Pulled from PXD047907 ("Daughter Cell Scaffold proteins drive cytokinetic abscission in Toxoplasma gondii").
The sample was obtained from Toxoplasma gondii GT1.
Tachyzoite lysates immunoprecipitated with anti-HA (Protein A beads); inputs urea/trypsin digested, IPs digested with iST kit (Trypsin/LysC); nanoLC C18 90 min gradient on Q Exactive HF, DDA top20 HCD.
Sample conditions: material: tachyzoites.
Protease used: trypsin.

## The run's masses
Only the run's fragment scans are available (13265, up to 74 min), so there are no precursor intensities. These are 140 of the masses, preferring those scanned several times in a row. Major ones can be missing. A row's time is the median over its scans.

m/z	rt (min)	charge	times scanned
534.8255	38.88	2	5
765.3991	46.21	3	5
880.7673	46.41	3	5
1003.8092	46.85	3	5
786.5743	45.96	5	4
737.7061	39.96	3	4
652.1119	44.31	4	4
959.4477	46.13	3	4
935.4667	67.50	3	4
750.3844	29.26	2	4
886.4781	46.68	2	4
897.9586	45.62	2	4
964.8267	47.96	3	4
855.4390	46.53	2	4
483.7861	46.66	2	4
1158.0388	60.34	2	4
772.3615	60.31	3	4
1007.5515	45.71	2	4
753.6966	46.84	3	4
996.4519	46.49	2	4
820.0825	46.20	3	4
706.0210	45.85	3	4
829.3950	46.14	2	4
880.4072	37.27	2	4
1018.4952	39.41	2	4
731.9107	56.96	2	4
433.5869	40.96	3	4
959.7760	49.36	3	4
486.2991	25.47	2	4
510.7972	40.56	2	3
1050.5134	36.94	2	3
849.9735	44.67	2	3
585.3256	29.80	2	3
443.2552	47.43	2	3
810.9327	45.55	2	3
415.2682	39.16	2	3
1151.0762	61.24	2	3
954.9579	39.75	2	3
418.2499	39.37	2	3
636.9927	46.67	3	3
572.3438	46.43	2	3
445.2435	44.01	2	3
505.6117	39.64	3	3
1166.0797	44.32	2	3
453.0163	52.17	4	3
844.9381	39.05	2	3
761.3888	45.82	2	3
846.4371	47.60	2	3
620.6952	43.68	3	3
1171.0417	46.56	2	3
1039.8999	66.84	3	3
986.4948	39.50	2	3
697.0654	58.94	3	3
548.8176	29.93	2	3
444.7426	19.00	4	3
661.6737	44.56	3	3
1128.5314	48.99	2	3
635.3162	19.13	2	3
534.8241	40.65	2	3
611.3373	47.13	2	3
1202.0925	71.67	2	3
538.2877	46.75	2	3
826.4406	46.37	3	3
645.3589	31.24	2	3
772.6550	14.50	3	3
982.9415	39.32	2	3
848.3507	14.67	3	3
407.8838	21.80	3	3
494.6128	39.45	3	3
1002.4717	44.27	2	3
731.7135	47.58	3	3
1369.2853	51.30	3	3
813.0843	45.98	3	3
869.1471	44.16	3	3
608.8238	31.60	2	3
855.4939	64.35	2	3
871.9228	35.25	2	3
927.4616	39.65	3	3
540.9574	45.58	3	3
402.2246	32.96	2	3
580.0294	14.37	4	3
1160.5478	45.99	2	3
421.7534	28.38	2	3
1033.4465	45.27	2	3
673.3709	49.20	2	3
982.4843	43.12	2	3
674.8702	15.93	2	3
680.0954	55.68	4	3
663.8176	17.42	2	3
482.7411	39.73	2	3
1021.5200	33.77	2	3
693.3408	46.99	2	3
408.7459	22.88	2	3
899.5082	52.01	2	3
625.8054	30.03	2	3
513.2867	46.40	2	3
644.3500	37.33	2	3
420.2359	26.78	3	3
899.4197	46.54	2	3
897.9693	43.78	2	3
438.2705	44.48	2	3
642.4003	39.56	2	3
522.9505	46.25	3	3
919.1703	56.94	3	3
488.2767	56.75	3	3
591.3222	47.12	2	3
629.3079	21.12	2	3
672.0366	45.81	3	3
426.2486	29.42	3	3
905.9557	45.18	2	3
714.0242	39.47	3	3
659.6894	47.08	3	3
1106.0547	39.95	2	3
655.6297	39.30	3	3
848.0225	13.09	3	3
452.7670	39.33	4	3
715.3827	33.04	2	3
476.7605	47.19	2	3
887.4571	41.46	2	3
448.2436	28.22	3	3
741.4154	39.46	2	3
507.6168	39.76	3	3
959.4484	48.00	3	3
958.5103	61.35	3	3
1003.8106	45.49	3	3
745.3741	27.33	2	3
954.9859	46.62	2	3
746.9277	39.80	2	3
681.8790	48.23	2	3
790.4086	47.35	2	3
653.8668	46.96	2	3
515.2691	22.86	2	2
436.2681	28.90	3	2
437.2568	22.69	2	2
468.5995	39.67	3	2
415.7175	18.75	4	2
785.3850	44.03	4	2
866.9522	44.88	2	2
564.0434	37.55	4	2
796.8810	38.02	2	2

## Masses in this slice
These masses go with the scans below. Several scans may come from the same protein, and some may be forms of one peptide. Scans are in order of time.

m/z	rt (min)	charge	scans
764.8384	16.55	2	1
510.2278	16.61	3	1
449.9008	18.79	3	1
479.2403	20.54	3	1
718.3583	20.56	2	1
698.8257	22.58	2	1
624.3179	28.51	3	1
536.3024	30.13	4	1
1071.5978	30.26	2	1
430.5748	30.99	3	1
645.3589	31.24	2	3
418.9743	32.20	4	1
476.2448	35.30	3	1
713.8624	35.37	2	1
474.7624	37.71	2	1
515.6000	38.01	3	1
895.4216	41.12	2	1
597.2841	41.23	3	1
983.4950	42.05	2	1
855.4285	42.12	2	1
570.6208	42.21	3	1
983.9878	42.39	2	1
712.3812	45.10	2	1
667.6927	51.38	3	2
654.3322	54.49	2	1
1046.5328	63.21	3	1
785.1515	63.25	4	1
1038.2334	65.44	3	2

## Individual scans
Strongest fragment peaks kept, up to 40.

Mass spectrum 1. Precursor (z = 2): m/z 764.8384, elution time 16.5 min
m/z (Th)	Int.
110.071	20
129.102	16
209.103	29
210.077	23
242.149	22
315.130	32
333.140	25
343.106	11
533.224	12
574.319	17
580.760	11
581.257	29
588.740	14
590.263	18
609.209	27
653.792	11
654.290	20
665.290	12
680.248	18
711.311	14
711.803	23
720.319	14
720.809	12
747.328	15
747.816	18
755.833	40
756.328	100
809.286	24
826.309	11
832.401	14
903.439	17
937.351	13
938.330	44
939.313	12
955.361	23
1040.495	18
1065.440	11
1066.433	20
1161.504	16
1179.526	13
Candidate peptides:
- QAC[Carbamidomethyl]EHAEEKLQDA (confidence 99%)
Source protein: Microneme protein MIC11 (TGGT1_204530, A0A125YJF7)
Explained peaks: 110.07 H immonium; 209.10 internal HA; 242.15 internal LQ; 315.13 y3-H2O; 333.14 y3; 343.11 b3-NH3; 533.22 b9-H2O++; 574.32 y5; 590.26 b10-NH3++; 609.21 b5-NH3; 653.79 b11-H2O++; 654.29 b11-NH3++; 665.29 y11++; 680.25 b6-NH3; 711.31 b12-H2O++; 711.80 b12-NH3++; 720.32 b12++; 755.83 prec-H2O++; 756.33 prec-NH3++; 809.29 b7-NH3; 826.31 b7; 832.40 y7; 903.44 y8; 937.35 b8-H2O; 938.33 b8-NH3; 955.36 b8; 1040.50 y9; 1065.44 b9-H2O; 1066.43 b9-NH3

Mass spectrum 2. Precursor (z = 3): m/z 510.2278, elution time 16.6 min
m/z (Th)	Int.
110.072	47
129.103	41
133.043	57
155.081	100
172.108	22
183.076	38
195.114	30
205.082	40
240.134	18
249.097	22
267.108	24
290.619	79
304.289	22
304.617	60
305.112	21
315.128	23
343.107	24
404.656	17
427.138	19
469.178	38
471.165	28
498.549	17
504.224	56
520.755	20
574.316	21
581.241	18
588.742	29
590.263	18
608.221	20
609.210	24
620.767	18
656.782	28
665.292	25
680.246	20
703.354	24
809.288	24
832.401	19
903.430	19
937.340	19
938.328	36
Same neutral mass as scan 1, in a different charge state and at about the same time. Recurring here: scan 1's y5, y7, y8 and y11++.
Candidate peptides:
- QAC[Carbamidomethyl]EHAEEKLQDA (confidence 99%)
Source protein: Microneme protein MIC11 (TGGT1_204530, A0A125YJF7)
Explained peaks: 110.07 H immonium; 133.04 C(cam) immonium; 172.11 a2; 183.08 b2-NH3; 205.08 y2; 249.10 internal EH-H2O; 267.11 internal EH; 304.62 b5-H2O++; 305.11 b5-NH3++; 315.13 y3-H2O; 343.11 b3-NH3; 404.66 b7-H2O++; 427.14 internal C[Carbamidomethyl]EH; 469.18 b8-H2O++; 471.17 b4-H2O; 504.22 prec-H2O+++; 520.76 y9++; 574.32 y5; 590.26 b10-NH3++; 608.22 b5-H2O; 609.21 b5-NH3; 656.78 y11-NH3++; 665.29 y11++; 680.25 b6-NH3; 703.35 y6; 809.29 b7-NH3; 832.40 y7; 903.43 y8; 937.34 b8-H2O; 938.33 b8-NH3

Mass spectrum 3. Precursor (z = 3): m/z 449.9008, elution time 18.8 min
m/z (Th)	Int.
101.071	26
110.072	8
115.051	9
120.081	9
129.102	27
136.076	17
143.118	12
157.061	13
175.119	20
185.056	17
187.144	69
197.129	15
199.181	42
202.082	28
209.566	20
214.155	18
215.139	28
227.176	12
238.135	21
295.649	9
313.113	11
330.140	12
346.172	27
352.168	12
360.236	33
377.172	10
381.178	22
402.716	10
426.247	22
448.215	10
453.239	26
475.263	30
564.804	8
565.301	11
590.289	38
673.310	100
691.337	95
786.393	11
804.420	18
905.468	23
Candidate peptides:
- SNQITITN[Deamidated]DKGR (confidence 99%)
Source protein: Heat shock protein HSP70 (TGGT1_273760, A0A125YP12)
Explained peaks: 101.07 Q immonium; 175.12 y1; 185.06 b2-NH3; 187.14 internal IT-CO; 197.13 internal IT-H2O; 202.08 b2; 215.14 internal IT; 238.14 y4++; 295.65 y5++; 313.11 b3-NH3; 330.14 b3; 346.17 y6++; 360.24 y3; 402.72 y7++; 453.24 y8++; 475.26 y4; 564.80 y10-H2O++; 565.30 y10-NH3++; 590.29 y5; 691.34 y6; 804.42 y7; 905.47 y8

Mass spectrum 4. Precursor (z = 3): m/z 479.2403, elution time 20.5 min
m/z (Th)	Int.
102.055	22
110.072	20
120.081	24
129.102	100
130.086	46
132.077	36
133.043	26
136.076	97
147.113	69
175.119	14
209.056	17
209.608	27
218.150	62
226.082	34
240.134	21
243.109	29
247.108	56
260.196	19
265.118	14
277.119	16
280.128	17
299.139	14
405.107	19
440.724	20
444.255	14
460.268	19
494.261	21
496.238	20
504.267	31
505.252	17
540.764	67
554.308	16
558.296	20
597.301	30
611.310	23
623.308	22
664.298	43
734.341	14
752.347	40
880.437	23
Candidate peptides:
- NQLAEKEEFEAK (confidence 99%)
Source protein: Heat shock protein HSP70 (TGGT1_273760, A0A125YP12)
Explained peaks: 102.06 E immonium; 120.08 F immonium; 129.10 y1-H2O; 130.09 y1-NH3; 147.11 y1; 218.15 y2; 226.08 b2-NH3; 243.11 b2; 277.12 internal EF; 440.72 y7++; 494.26 y4; 496.24 y8-H2O++; 540.76 y9++; 597.30 y10++; 623.31 y5; 734.34 y6-H2O; 752.35 y6; 880.44 y7

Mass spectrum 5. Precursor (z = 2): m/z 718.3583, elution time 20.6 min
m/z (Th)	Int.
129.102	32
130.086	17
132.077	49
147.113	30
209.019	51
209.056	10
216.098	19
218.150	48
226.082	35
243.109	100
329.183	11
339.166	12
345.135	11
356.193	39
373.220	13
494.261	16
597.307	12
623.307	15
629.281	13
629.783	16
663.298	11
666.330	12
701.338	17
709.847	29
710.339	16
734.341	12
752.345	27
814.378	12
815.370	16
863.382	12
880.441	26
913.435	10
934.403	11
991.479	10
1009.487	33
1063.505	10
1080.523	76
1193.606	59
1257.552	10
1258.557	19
Same neutral mass as scan 4, in a different charge state and at about the same time. Recurring here: that scan's b2, y1, y2, y4, y5, y6, y7 and y10++.
Candidate peptides:
- NQLAEKEEFEAK (confidence 99%)
Source protein: Heat shock protein HSP70 (TGGT1_273760, A0A125YP12)
Explained peaks: 129.10 y1-H2O; 130.09 y1-NH3; 147.11 y1; 218.15 y2; 226.08 b2-NH3; 243.11 b2; 329.18 y3-H2O; 339.17 b3-NH3; 356.19 b3; 494.26 y4; 597.31 y10++; 623.31 y5; 709.85 prec-NH3++; 734.34 y6-H2O; 752.35 y6; 880.44 y7; 991.48 y8-H2O; 1009.49 y8; 1063.51 y9-NH3; 1080.52 y9; 1193.61 y10

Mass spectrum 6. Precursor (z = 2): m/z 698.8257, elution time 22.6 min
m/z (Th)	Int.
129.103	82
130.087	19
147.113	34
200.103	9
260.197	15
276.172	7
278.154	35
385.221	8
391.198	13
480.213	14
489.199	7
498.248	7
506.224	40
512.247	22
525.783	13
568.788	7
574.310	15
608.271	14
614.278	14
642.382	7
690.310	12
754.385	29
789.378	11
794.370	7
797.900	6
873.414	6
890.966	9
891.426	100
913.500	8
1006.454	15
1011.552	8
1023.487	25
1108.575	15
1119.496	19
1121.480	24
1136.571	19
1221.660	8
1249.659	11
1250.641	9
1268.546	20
Candidate peptides:
- KFDDPSVQSDMK (confidence 99%)
Source protein: Heat shock protein HSP70 (TGGT1_273760, A0A125YP12)
Explained peaks: 129.10 y1-H2O; 130.09 y1-NH3; 147.11 y1; 276.17 b2; 278.15 y2; 391.20 b3; 480.21 y4; 489.20 b4-NH3; 506.22 b4; 608.27 y5; 614.28 internal PSVQSD; 690.31 b6; 789.38 b7; 794.37 y7; 873.41 y8-H2O; 891.43 y8; 1006.45 y9; 1119.50 b10; 1121.48 y10; 1268.55 y11

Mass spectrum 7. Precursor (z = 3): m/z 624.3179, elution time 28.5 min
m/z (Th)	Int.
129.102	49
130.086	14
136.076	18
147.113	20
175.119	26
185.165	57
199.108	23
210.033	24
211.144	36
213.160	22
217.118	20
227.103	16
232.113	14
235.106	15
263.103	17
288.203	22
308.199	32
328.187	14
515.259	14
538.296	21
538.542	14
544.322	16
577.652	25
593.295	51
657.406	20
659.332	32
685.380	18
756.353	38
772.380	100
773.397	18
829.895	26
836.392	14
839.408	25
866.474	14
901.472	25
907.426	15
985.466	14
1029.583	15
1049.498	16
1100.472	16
Candidate peptides:
- LVDPEGAC[Carbamidomethyl]KEDIQIQR (confidence 99%)
Source protein: CDK5 regulatory subunit-associated protein 3 (TGGT1_310630, S7W1C8)
Explained peaks: 175.12 y1; 185.17 a2; 199.11 internal PE-CO; 213.16 b2; 227.10 internal PE; 328.19 b3; 515.26 y13+++; 544.32 y4; 593.30 b6-H2O; 657.41 y5; 659.33 y11++; 772.38 y13++; 829.90 y14++; 901.47 y7

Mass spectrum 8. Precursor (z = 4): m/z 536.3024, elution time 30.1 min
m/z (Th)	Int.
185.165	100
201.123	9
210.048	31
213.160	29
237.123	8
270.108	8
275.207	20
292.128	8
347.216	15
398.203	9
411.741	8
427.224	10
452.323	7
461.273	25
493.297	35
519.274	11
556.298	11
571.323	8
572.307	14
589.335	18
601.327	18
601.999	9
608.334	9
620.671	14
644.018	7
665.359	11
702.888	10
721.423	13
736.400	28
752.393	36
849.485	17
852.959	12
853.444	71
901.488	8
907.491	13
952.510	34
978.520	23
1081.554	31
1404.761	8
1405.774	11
Candidate peptides:
- VIAGPGDKPLIEVTYQGEKK (confidence 99%)
Source protein: Heat shock protein HSP70 (TGGT1_273760, A0A125YP12)
Explained peaks: 185.17 a2; 201.12 internal VT; 213.16 b2; 270.11 internal PGD; 275.21 y2; 292.13 internal YQ; 398.20 internal PGDK; 427.22 y7++; 452.32 internal KPLI; 461.27 y4; 571.32 y5-H2O; 572.31 y5-NH3; 589.34 y5; 601.33 y16+++; 644.02 y18+++; 702.89 y12++; 752.39 y6; 852.96 y15++; 853.44 y7; 901.49 y16++; 952.51 y8; 1081.55 y9; 1404.76 y12; 1405.77 y12 isotope

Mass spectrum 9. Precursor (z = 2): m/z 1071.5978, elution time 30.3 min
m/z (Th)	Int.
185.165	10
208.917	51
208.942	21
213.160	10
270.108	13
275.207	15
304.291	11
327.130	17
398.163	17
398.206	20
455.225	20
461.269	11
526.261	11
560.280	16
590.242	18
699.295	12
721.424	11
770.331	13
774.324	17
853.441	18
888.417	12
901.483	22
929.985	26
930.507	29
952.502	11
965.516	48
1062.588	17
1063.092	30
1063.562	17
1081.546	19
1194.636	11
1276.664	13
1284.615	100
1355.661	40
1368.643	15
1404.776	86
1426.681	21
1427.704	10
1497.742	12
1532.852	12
The same neutral mass as scan 8, in a different charge state and at about the same time. Shared peaks include scan 8's b2, y2, y4, y7, y8, y9, y12 and y16++.
Candidate peptides:
- VIAGPGDKPLIEVTYQGEKK (confidence 99%)
Source protein: Heat shock protein HSP70 (TGGT1_273760, A0A125YP12)
Explained peaks: 185.17 a2; 213.16 b2; 270.11 internal PGD; 275.21 y2; 327.13 internal GPGD; 461.27 y4; 853.44 y7; 901.48 y16++; 929.99 y17++; 952.50 y8; 965.52 y18++; 1062.59 prec-H2O++; 1063.09 prec-NH3++; 1063.56 y9-H2O; 1081.55 y9; 1194.64 y10; 1404.78 y12; 1532.85 y13

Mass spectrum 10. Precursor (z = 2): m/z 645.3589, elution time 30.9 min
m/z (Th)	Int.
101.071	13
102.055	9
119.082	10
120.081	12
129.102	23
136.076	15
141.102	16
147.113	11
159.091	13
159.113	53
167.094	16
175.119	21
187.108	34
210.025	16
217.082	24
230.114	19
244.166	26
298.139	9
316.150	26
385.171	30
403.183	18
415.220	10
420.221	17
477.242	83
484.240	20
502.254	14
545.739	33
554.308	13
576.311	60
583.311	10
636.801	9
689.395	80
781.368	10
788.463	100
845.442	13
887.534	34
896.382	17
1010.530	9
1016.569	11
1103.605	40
Candidate peptides:
- SVSEVVLVGGSTR (confidence 99%)
Source protein: Heat shock protein HSP70 (TGGT1_273760, A0A125YP12)
Explained peaks: 102.06 E immonium; 159.11 a2; 175.12 y1; 187.11 b2; 217.08 internal SE; 298.14 internal VSE-H2O; 316.15 internal VSE; 385.17 b4-H2O; 403.18 b4; 415.22 internal VSEV; 420.22 y4; 477.24 y5; 484.24 b5-H2O; 502.25 b5; 576.31 y6; 583.31 b6-H2O; 689.40 y7; 788.46 y8; 887.53 y9; 1016.57 y10; 1103.61 y11

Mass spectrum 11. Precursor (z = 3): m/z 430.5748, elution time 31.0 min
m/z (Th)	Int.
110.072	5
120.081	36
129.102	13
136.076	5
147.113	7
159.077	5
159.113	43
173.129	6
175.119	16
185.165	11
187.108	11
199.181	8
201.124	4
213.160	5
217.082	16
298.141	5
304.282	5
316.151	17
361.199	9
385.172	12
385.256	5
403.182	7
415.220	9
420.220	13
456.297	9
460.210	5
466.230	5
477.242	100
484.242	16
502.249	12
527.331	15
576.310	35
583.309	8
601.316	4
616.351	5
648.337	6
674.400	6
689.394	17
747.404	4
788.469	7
Same neutral mass as scan 10, at another charge and at about the same time. Shared peaks include that scan's b4, b5, y1, y4, y5, y6, y7 and y8.
Candidate peptides:
- SVSEVVLVGGSTR (confidence 98%)
Source protein: Heat shock protein HSP70 (TGGT1_273760, A0A125YP12)
Explained peaks: 159.11 a2; 175.12 y1; 185.17 internal VL-CO; 187.11 b2; 213.16 internal VL; 217.08 internal SE; 298.14 internal VSE-H2O; 316.15 internal VSE; 385.17 b4-H2O; 403.18 b4; 415.22 internal VSEV; 420.22 y4; 460.21 y5-NH3; 477.24 y5; 484.24 b5-H2O; 502.25 b5; 576.31 y6; 583.31 b6-H2O; 601.32 b6; 689.39 y7; 788.47 y8

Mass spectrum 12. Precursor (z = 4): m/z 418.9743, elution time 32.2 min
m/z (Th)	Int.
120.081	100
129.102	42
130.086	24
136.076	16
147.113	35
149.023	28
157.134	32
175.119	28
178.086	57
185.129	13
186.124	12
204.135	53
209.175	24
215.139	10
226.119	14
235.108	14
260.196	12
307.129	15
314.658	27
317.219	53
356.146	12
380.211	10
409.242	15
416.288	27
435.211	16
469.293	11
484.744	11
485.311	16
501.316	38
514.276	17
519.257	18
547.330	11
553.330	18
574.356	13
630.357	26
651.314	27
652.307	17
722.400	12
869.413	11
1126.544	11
Candidate peptides:
- KTFHPEEVSAMVLGK (confidence 99%)
Source protein: Heat shock protein HSP70 (TGGT1_273760, A0A125YP12)
Explained peaks: 120.08 F immonium; 129.10 y1-H2O; 130.09 y1-NH3; 147.11 y1; 186.12 y2-H2O; 204.14 y2; 317.22 y3; 356.15 internal PEE; 416.29 y4; 435.21 b7++; 484.74 b8++; 514.28 b4; 519.26 b9-H2O++; 547.33 y5; 869.41 b7; 1126.54 b10

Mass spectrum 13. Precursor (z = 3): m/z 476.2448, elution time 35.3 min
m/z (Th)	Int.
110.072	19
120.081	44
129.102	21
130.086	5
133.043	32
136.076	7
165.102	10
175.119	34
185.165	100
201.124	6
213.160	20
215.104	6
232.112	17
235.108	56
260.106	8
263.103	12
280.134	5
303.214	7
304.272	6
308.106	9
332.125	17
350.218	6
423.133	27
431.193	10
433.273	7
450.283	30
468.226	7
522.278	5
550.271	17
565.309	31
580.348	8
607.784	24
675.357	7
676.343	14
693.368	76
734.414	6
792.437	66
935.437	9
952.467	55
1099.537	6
Candidate peptides:
- LVDFC[Carbamidomethyl]VQDFKR (confidence 99%)
Source protein: Heat shock protein HSP70 (TGGT1_273760, A0A125YP12)
Explained peaks: 120.08 F immonium; 133.04 C(cam) immonium; 175.12 y1; 185.17 a2; 213.16 b2; 215.10 internal VD; 232.11 internal C[Carbamidomethyl]V-CO; 235.11 internal DF-CO; 260.11 internal C[Carbamidomethyl]V; 263.10 internal DF; 303.21 y2; 308.11 internal FC[Carbamidomethyl]; 423.13 internal DFC[Carbamidomethyl]; 450.28 y3; 468.23 y7-NH3++; 550.27 y8++; 565.31 y4; 607.78 y9++; 675.36 y5-H2O; 676.34 y5-NH3; 693.37 y5; 792.44 y6; 935.44 y7-NH3; 952.47 y7; 1099.54 y8

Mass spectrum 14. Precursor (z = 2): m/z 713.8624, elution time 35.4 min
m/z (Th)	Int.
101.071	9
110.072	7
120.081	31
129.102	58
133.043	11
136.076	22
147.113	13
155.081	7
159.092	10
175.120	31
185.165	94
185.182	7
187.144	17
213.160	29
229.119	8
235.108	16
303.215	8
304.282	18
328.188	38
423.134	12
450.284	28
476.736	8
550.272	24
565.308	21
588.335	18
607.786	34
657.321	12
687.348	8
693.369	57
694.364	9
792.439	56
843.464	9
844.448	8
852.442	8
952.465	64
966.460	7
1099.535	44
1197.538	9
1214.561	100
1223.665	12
Same neutral mass as scan 13, at another charge and at about the same time. The peaks in common include scan 13's y3, y4, y5, y6, y7, y8, y8++ and y9++.
Candidate peptides:
- LVDFC[Carbamidomethyl]VQDFKR (confidence 99%)
Source protein: Heat shock protein HSP70 (TGGT1_273760, A0A125YP12)
Explained peaks: 101.07 Q immonium; 120.08 F immonium; 133.04 C(cam) immonium; 175.12 y1; 185.17 a2; 213.16 b2; 303.22 y2; 328.19 b3; 423.13 internal DFC[Carbamidomethyl]; 450.28 y3; 476.74 y7++; 550.27 y8++; 565.31 y4; 607.79 y9++; 657.32 y10++; 693.37 y5; 792.44 y6; 952.47 y7; 1099.54 y8; 1197.54 y9-NH3; 1214.56 y9

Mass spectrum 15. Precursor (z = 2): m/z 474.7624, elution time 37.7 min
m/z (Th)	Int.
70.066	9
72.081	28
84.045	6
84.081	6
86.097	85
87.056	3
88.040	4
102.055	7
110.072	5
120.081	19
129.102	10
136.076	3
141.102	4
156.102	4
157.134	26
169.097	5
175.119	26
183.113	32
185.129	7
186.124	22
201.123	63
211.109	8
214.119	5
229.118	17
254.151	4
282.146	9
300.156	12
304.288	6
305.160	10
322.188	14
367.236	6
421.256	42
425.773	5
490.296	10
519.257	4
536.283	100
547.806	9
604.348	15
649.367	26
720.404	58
Candidate peptides:
- EVAIDVFR (confidence 99%)
Source protein: Microneme protein MIC11 (TGGT1_204530, A0A125YJF7)
Explained peaks: 72.08 V immonium; 84.05 E-H2O immonium; 86.10 L/I immonium; 88.04 D immonium; 102.06 a1; 120.08 F immonium; 157.13 internal AI-CO; 175.12 y1; 185.13 internal AI; 201.12 a2; 211.11 b2-H2O; 229.12 b2; 282.15 b3-H2O; 300.16 b3; 305.16 y2-NH3; 322.19 y2; 421.26 y3; 519.26 y4-NH3; 536.28 y4; 649.37 y5; 720.40 y6

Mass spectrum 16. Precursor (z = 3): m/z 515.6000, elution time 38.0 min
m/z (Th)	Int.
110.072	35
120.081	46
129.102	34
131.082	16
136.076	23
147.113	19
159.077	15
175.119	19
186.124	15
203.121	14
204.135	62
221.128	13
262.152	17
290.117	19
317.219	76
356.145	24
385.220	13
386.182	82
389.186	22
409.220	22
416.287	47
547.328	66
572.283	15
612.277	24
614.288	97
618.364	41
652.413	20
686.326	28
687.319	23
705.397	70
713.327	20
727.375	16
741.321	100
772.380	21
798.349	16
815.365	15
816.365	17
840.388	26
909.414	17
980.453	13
Relative to scan 12, the neutral mass is about 128.09 Da lighter. The peaks in common include that scan's y1, y2, y3, y4 and y5. Shifted by that mass: that scan's b4 to 386.18 (b3 here), b7 to 741.32 (b6 here).
Candidate peptides:
- TFHPEEVSAMVLGK (confidence 99%)
Source protein: Heat shock protein HSP70 (TGGT1_273760, A0A125YP12)
Explained peaks: 110.07 H immonium; 120.08 F immonium; 129.10 y1-H2O; 131.08 internal SA-CO; 147.11 y1; 159.08 internal SA; 186.12 y2-H2O; 204.14 y2; 221.13 a2; 290.12 internal SAM; 317.22 y3; 356.15 internal PEE; 386.18 b3; 389.19 internal VSAM; 416.29 y4; 547.33 y5; 612.28 b5; 618.36 y6; 705.40 y7; 713.33 a6; 741.32 b6; 840.39 b7; 909.41 b8-H2O; 980.45 b9-H2O

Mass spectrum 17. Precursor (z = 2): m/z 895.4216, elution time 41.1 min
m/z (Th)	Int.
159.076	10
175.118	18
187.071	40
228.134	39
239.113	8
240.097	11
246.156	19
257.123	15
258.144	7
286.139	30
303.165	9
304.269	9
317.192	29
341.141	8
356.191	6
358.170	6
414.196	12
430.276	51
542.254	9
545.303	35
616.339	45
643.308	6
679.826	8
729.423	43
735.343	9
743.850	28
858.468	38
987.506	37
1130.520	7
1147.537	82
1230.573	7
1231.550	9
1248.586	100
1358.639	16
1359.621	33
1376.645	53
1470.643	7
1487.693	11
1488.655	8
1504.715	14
Candidate peptides:
- GEVQQTC[Carbamidomethyl]EELADLAAR (confidence 99%)
Source protein: Microneme protein MIC11 (TGGT1_204530, A0A125YJF7)
Explained peaks: 159.08 a2; 175.12 y1; 187.07 b2; 228.13 internal VQ; 246.16 y2; 257.12 internal QQ; 258.14 a3; 286.14 b3; 317.19 y3; 356.19 internal VQQ; 358.17 internal QQT; 414.20 b4; 430.28 y4; 542.25 b5; 545.30 y5; 616.34 y6; 643.31 b6; 679.83 y12-H2O++; 729.42 y7; 743.85 y13-H2O++; 858.47 y8; 987.51 y9; 1130.52 y10-NH3; 1147.54 y10; 1230.57 y11-H2O; 1231.55 y11-NH3; 1248.59 y11; 1358.64 y12-H2O; 1359.62 y12-NH3; 1376.65 y12; 1504.72 y13

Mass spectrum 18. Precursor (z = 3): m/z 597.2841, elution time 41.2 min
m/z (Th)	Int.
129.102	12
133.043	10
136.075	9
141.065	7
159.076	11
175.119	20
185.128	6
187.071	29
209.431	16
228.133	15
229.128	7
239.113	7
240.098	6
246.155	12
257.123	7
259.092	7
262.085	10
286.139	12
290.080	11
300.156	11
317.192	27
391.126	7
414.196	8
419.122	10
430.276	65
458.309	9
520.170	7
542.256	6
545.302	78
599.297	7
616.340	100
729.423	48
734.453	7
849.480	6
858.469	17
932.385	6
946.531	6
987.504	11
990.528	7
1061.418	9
The same neutral mass as scan 17, at another charge and at about the same time. Recurring here: scan 17's y2, y3, y4, y5, y6, y7, y8 and y9.
Candidate peptides:
- GEVQQTC[Carbamidomethyl]EELADLAAR (confidence 99%)
Source protein: Microneme protein MIC11 (TGGT1_204530, A0A125YJF7)
Explained peaks: 133.04 C(cam) immonium; 159.08 a2; 175.12 y1; 185.13 internal LA; 187.07 b2; 228.13 internal VQ; 229.13 y2-NH3; 246.16 y2; 257.12 internal QQ; 259.09 internal EE; 262.09 internal TC[Carbamidomethyl]; 286.14 b3; 290.08 internal C[Carbamidomethyl]E; 300.16 y6-NH3++; 317.19 y3; 391.13 internal TC[Carbamidomethyl]E; 414.20 b4; 419.12 internal C[Carbamidomethyl]EE; 430.28 y4; 520.17 internal TC[Carbamidomethyl]EE; 542.26 b5; 545.30 y5; 616.34 y6; 729.42 y7; 858.47 y8; 987.50 y9; 1061.42 b9
Looks chimeric with: KYIGPIATPDYIVIAR, 3+, precursor 597.35. Ions: 458.31 y4; 734.45 y6; 849.48 y7; 946.53 y8

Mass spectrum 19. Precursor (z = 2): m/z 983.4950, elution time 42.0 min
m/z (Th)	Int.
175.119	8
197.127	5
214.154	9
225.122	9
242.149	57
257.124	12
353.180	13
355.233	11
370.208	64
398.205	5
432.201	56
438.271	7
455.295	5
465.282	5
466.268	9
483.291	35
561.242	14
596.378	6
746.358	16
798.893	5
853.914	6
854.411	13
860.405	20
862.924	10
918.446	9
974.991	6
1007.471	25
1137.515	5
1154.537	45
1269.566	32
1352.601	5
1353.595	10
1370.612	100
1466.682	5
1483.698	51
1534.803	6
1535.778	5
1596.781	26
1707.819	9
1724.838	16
Candidate peptides:
- IQQLITDFFNGKEPC[Carbamidomethyl]R (confidence 99%)
Source protein: Heat shock protein HSP70 (TGGT1_273760, A0A125YP12)
Explained peaks: 175.12 y1; 214.15 a2; 225.12 b2-NH3; 242.15 b2; 257.12 internal QQ; 353.18 b3-NH3; 355.23 internal QLI; 370.21 b3; 432.20 y3; 455.30 a4; 465.28 b4-H2O; 466.27 b4-NH3; 483.29 b4; 561.24 y4; 596.38 b5; 746.36 y6; 798.89 y13++; 853.91 y14-H2O++; 854.41 y14-NH3++; 860.41 y7; 862.92 y14++; 918.45 y15-NH3++; 1007.47 y8; 1137.52 y9-NH3; 1154.54 y9; 1269.57 y10; 1352.60 y11-H2O; 1353.60 y11-NH3; 1370.61 y11; 1466.68 y12-NH3; 1483.70 y12; 1596.78 y13; 1707.82 y14-NH3; 1724.84 y14

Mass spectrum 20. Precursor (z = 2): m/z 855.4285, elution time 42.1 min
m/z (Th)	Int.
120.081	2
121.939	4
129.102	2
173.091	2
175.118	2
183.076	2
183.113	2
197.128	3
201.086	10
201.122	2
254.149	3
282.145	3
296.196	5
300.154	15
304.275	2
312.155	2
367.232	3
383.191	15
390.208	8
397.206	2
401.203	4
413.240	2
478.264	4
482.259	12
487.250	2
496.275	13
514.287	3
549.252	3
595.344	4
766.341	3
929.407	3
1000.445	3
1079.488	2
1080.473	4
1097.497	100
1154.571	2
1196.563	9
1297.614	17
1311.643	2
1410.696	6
Candidate peptides:
- EAVITVPAYFNDSQR (confidence 99%)
Source protein: Heat shock protein HSP70 (TGGT1_273760, A0A125YP12)
Explained peaks: 120.08 F immonium; 173.09 a2; 175.12 y1; 183.08 b2-H2O; 183.11 internal TV-H2O; 197.13 internal VP; 201.09 b2; 201.12 internal TV; 282.15 b3-H2O; 300.15 b3; 390.21 y3; 413.24 b4; 496.28 b5-H2O; 514.29 b5; 549.25 y9++; 595.34 b6-H2O; 766.34 y6; 929.41 y7; 1000.45 y8; 1079.49 y9-H2O; 1080.47 y9-NH3; 1097.50 y9; 1196.56 y10; 1297.61 y11; 1410.70 y12

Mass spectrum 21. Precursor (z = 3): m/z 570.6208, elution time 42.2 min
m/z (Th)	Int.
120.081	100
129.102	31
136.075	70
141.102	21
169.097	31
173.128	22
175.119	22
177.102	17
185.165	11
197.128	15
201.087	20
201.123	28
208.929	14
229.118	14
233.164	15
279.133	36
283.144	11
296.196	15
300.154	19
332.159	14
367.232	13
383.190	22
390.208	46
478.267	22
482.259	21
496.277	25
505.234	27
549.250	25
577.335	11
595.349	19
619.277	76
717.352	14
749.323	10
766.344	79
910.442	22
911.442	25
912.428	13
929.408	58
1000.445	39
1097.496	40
Same neutral mass as scan 20, in a different charge state and at about the same time. Shared peaks include that scan's b3, y1, y3, y6, y7, y8, y9 and y9++.
Candidate peptides:
- EAVITVPAYFNDSQR (confidence 99%)
Source protein: Heat shock protein HSP70 (TGGT1_273760, A0A125YP12)
Explained peaks: 120.08 F immonium; 136.08 Y immonium; 141.10 internal PA-CO; 169.10 internal PA; 173.13 internal TV-CO; 175.12 y1; 197.13 internal VP; 201.09 b2; 201.12 internal TV; 300.15 b3; 332.16 internal PAY; 390.21 y3; 496.28 b5-H2O; 505.23 y4; 549.25 y9++; 619.28 y5; 749.32 y6-NH3; 766.34 y6; 929.41 y7; 1000.45 y8; 1097.50 y9

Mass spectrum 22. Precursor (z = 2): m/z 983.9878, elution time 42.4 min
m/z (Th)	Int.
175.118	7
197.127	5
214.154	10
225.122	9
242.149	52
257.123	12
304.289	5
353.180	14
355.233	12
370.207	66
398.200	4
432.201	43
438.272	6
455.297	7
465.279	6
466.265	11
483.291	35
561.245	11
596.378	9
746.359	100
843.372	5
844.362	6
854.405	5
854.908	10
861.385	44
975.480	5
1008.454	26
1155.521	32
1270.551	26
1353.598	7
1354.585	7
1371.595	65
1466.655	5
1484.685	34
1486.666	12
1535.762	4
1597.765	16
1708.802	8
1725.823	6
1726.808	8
Relative to scan 19, this peptide measures about 0.99 Da heavier. Shared peaks include scan 19's b2, b3, b4, b5, y1, y3, y4 and y6. Moved by the same mass: scan 19's y7 to 861.39, y8 to 1008.45, y9 to 1155.52, y10 to 1270.55, y11 to 1371.60.
Candidate peptides:
- IQQLITDFFN[Deamidated]GKEPC[Carbamidomethyl]R (confidence 99%)
Source protein: Heat shock protein HSP70 (TGGT1_273760, A0A125YP12)
Explained peaks: 175.12 y1; 214.15 a2; 225.12 b2-NH3; 242.15 b2; 257.12 internal QQ; 353.18 b3-NH3; 355.23 internal QLI; 370.21 b3; 432.20 y3; 455.30 a4; 465.28 b4-H2O; 466.27 b4-NH3; 483.29 b4; 561.25 y4; 596.38 b5; 746.36 y6; 843.37 y7-H2O; 844.36 y7-NH3; 854.41 y14-H2O++; 854.91 y14-NH3++; 861.39 y7; 975.48 prec-NH3++; 1008.45 y8; 1155.52 y9; 1270.55 y10; 1353.60 y11-H2O; 1371.60 y11; 1484.69 y12; 1535.76 b13; 1597.77 y13; 1708.80 y14-NH3; 1725.82 y14

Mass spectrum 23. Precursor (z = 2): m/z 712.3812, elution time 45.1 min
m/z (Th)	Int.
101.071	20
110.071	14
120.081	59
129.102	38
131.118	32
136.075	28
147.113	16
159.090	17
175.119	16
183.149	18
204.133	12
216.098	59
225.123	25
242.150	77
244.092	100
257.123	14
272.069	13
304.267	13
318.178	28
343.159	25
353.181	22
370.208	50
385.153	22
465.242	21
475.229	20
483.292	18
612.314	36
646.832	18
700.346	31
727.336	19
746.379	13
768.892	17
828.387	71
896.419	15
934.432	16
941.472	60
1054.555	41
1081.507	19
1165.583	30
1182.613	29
Relative to scan 19, the neutral mass is about 542.23 Da lighter. The peaks in common include scan 19's b2, b3 and b4. Shifted by that mass: that scan's y6 to 204.13 (y2 here), y7 to 318.18 (y3 here), y8 to 465.24 (y4 here), y9 to 612.31 (y5 here), y10 to 727.34 (y6 here).
Candidate peptides:
- IQQLITDFFNGK (confidence 99%)
Source protein: Heat shock protein HSP70 (TGGT1_273760, A0A125YP12)
Explained peaks: 101.07 Q immonium; 120.08 F immonium; 129.10 y1-H2O; 147.11 y1; 204.13 y2; 225.12 b2-NH3; 242.15 b2; 257.12 internal QQ; 318.18 y3; 353.18 b3-NH3; 370.21 b3; 465.24 y4; 483.29 b4; 612.31 y5; 646.83 y11-H2O++; 727.34 y6; 828.39 y7; 941.47 y8; 1054.56 y9; 1165.58 y10-NH3; 1182.61 y10

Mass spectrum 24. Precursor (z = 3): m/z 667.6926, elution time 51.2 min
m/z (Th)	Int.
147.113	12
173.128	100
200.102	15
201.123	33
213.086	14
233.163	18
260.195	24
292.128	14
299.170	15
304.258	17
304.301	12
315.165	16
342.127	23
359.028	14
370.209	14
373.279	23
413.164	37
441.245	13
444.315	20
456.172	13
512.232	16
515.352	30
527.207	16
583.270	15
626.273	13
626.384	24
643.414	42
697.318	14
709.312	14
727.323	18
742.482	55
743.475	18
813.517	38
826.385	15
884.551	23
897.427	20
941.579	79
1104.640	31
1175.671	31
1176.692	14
Candidate peptides:
- SINPDEAVAYGAAVQAAILK (confidence 99%)
Source protein: Heat shock protein HSP70 (TGGT1_273760, A0A125YP12)
Explained peaks: 147.11 y1; 173.13 a2; 200.10 internal QA; 201.12 b2; 213.09 internal PD; 260.20 y2; 292.13 internal AYG; 299.17 internal AVQ; 315.17 b3; 342.13 internal PDE; 370.21 internal AAVQ; 373.28 y3; 413.16 internal PDEA; 444.32 y4; 456.17 internal NPDE; 512.23 internal PDEAV; 515.35 y5; 583.27 internal PDEAVA; 626.38 y6-NH3; 643.41 y6; 709.31 b7-H2O; 727.32 b7; 742.48 y7; 813.52 y8; 826.39 b8; 884.55 y9; 897.43 b9; 941.58 y10; 1104.64 y11; 1175.67 y12

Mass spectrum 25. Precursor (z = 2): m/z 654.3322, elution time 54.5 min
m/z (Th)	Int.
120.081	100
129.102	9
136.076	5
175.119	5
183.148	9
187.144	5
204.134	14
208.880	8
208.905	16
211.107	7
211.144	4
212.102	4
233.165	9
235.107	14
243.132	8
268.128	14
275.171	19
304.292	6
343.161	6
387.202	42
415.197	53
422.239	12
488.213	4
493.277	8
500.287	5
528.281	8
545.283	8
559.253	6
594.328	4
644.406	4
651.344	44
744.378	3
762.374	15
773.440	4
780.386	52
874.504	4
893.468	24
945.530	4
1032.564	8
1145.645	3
Candidate peptides: no confident match

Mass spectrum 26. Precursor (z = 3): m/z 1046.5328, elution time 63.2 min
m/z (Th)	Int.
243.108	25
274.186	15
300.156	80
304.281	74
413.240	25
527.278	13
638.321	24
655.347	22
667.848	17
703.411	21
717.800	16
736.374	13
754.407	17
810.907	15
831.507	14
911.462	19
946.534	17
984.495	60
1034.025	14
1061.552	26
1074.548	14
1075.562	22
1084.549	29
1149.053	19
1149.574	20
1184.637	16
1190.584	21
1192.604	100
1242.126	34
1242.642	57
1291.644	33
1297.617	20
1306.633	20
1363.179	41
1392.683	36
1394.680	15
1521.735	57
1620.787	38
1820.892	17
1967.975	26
Candidate peptides:
- ADLLNQVSETVFSLVETTEDDKSAASIVR (confidence 99%)
Source protein: Microneme protein MIC11 (TGGT1_204530, A0A125YJF7)
Explained peaks: 243.11 internal NQ; 274.19 y2; 300.16 b3; 413.24 b4; 527.28 b5; 638.32 b6-NH3; 655.35 b6; 703.41 y7; 754.41 b7; 810.91 y15++; 831.51 y8; 946.53 y9; 984.50 y18++; 1034.03 y19++; 1061.55 y10; 1075.56 y20-H2O++; 1084.55 y20++; 1190.58 y11; 1192.60 y22++; 1242.13 y23++; 1291.64 y12; 1363.18 y25++; 1392.68 y13; 1521.74 y14; 1620.79 y15; 1820.89 y17; 1967.98 y18

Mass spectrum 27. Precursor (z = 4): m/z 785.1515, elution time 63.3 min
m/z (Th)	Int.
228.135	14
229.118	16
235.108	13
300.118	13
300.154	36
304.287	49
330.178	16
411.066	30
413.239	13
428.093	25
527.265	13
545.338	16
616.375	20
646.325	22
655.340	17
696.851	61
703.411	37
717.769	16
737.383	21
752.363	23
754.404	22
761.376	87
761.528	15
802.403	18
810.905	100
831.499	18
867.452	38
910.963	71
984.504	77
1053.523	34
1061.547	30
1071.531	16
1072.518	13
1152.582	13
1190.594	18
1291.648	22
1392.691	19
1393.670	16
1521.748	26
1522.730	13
The same neutral mass as scan 26, in a different charge state and at about the same time. The peaks in common include scan 26's y8, y10, y11, y12, y13, y14, y15++ and y18++.
Candidate peptides:
- ADLLNQVSETVFSLVETTEDDKSAASIVR (confidence 99%)
Source protein: Microneme protein MIC11 (TGGT1_204530, A0A125YJF7)
Explained peaks: 228.14 internal LN; 229.12 internal DL; 235.11 internal FS; 300.15 b3; 413.24 b4; 545.34 y5; 616.38 y6; 646.33 y12++; 655.34 b6; 696.85 y13++; 703.41 y7; 737.38 b7-NH3; 752.36 y14-H2O++; 754.40 b7; 761.38 y14++; 802.40 y15-NH3++; 810.91 y15++; 831.50 y8; 867.45 y16++; 910.96 y17++; 984.50 y18++; 1053.52 b10-H2O; 1061.55 y10; 1071.53 b10; 1152.58 b11-H2O; 1190.59 y11; 1291.65 y12; 1392.69 y13; 1521.75 y14

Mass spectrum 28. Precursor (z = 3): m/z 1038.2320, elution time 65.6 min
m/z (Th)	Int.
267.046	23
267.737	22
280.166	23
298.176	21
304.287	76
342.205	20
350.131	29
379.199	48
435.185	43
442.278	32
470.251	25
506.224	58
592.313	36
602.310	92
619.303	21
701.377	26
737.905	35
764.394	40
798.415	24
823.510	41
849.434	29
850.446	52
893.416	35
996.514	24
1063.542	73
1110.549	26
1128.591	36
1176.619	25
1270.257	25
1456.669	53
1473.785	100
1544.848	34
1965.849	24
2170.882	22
Candidate peptides:
- GVTSSQVQDLLLLDVAPLSLGLETAGGVMTK (confidence 90%)
Source protein: Heat shock protein HSP70 (TGGT1_273760, A0A125YP12)
Explained peaks: 280.17 internal PLS-H2O; 298.18 internal PLS; 379.20 y3; 592.31 y6; 764.39 y8; 1063.54 y11; 1128.59 b11; 1176.62 y12; 1473.79 y15; 1544.85 y16

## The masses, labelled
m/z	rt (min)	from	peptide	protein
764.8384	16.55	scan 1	QAC[Carbamidomethyl]EHAEEKLQDA	Microneme protein MIC11 (A0A125YJF7)
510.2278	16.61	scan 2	QAC[Carbamidomethyl]EHAEEKLQDA	Microneme protein MIC11 (A0A125YJF7)
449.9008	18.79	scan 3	SNQITITN[Deamidated]DKGR	Heat shock protein HSP70 (A0A125YP12)
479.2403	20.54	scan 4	NQLAEKEEFEAK	Heat shock protein HSP70 (A0A125YP12)
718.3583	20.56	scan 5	NQLAEKEEFEAK	Heat shock protein HSP70 (A0A125YP12)
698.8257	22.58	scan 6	KFDDPSVQSDMK	Heat shock protein HSP70 (A0A125YP12)
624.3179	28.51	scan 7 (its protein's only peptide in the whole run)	LVDPEGAC[Carbamidomethyl]KEDIQIQR	CDK5 regulatory subunit-associated protein 3 (S7W1C8) (rests on one peptide)
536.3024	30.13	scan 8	VIAGPGDKPLIEVTYQGEKK	Heat shock protein HSP70 (A0A125YP12)
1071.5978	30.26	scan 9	VIAGPGDKPLIEVTYQGEKK	Heat shock protein HSP70 (A0A125YP12)
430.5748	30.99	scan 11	SVSEVVLVGGSTR	Heat shock protein HSP70 (A0A125YP12)
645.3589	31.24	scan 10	SVSEVVLVGGSTR	Heat shock protein HSP70 (A0A125YP12)
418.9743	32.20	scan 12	KTFHPEEVSAMVLGK	Heat shock protein HSP70 (A0A125YP12)
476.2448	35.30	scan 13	LVDFC[Carbamidomethyl]VQDFKR	Heat shock protein HSP70 (A0A125YP12)
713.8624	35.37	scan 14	LVDFC[Carbamidomethyl]VQDFKR	Heat shock protein HSP70 (A0A125YP12)
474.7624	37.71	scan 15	EVAIDVFR	Microneme protein MIC11 (A0A125YJF7)
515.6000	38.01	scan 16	TFHPEEVSAMVLGK	Heat shock protein HSP70 (A0A125YP12)
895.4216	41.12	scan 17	GEVQQTC[Carbamidomethyl]EELADLAAR	Microneme protein MIC11 (A0A125YJF7)
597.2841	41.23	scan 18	GEVQQTC[Carbamidomethyl]EELADLAAR	Microneme protein MIC11 (A0A125YJF7)
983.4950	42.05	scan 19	IQQLITDFFNGKEPC[Carbamidomethyl]R	Heat shock protein HSP70 (A0A125YP12)
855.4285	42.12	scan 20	EAVITVPAYFNDSQR	Heat shock protein HSP70 (A0A125YP12)
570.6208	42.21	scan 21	EAVITVPAYFNDSQR	Heat shock protein HSP70 (A0A125YP12)
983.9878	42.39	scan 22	IQQLITDFFN[Deamidated]GKEPC[Carbamidomethyl]R	Heat shock protein HSP70 (A0A125YP12)
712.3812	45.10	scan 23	IQQLITDFFNGK	Heat shock protein HSP70 (A0A125YP12)
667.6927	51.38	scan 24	SINPDEAVAYGAAVQAAILK	Heat shock protein HSP70 (A0A125YP12)
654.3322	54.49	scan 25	unknown	-
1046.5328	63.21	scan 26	ADLLNQVSETVFSLVETTEDDKSAASIVR	Microneme protein MIC11 (A0A125YJF7)
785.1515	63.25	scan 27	ADLLNQVSETVFSLVETTEDDKSAASIVR	Microneme protein MIC11 (A0A125YJF7)
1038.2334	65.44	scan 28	GVTSSQVQDLLLLDVAPLSLGLETAGGVMTK	Heat shock protein HSP70 (A0A125YP12)

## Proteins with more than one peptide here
- Scans 1, 2, 15, 17, 18, 26 and 27: 4 peptides of Microneme protein MIC11 (TGGT1_204530, A0A125YJF7). These scans cover residues 40-68, 84-99 and 184-204 of its 204 residues.
- Scans 3, 4, 5, 6, 8, 9, 10, 11, 12, 13, 14, 16, 19, 20, 21, 22, 23, 24 and 28: 13 peptides of Heat shock protein HSP70 (TGGT1_273760, A0A125YP12). These scans cover residues 77-88, 94-127, 142-156, 238-248, 332-344, 348-414, 500-511 and 586-597 of its 667 residues.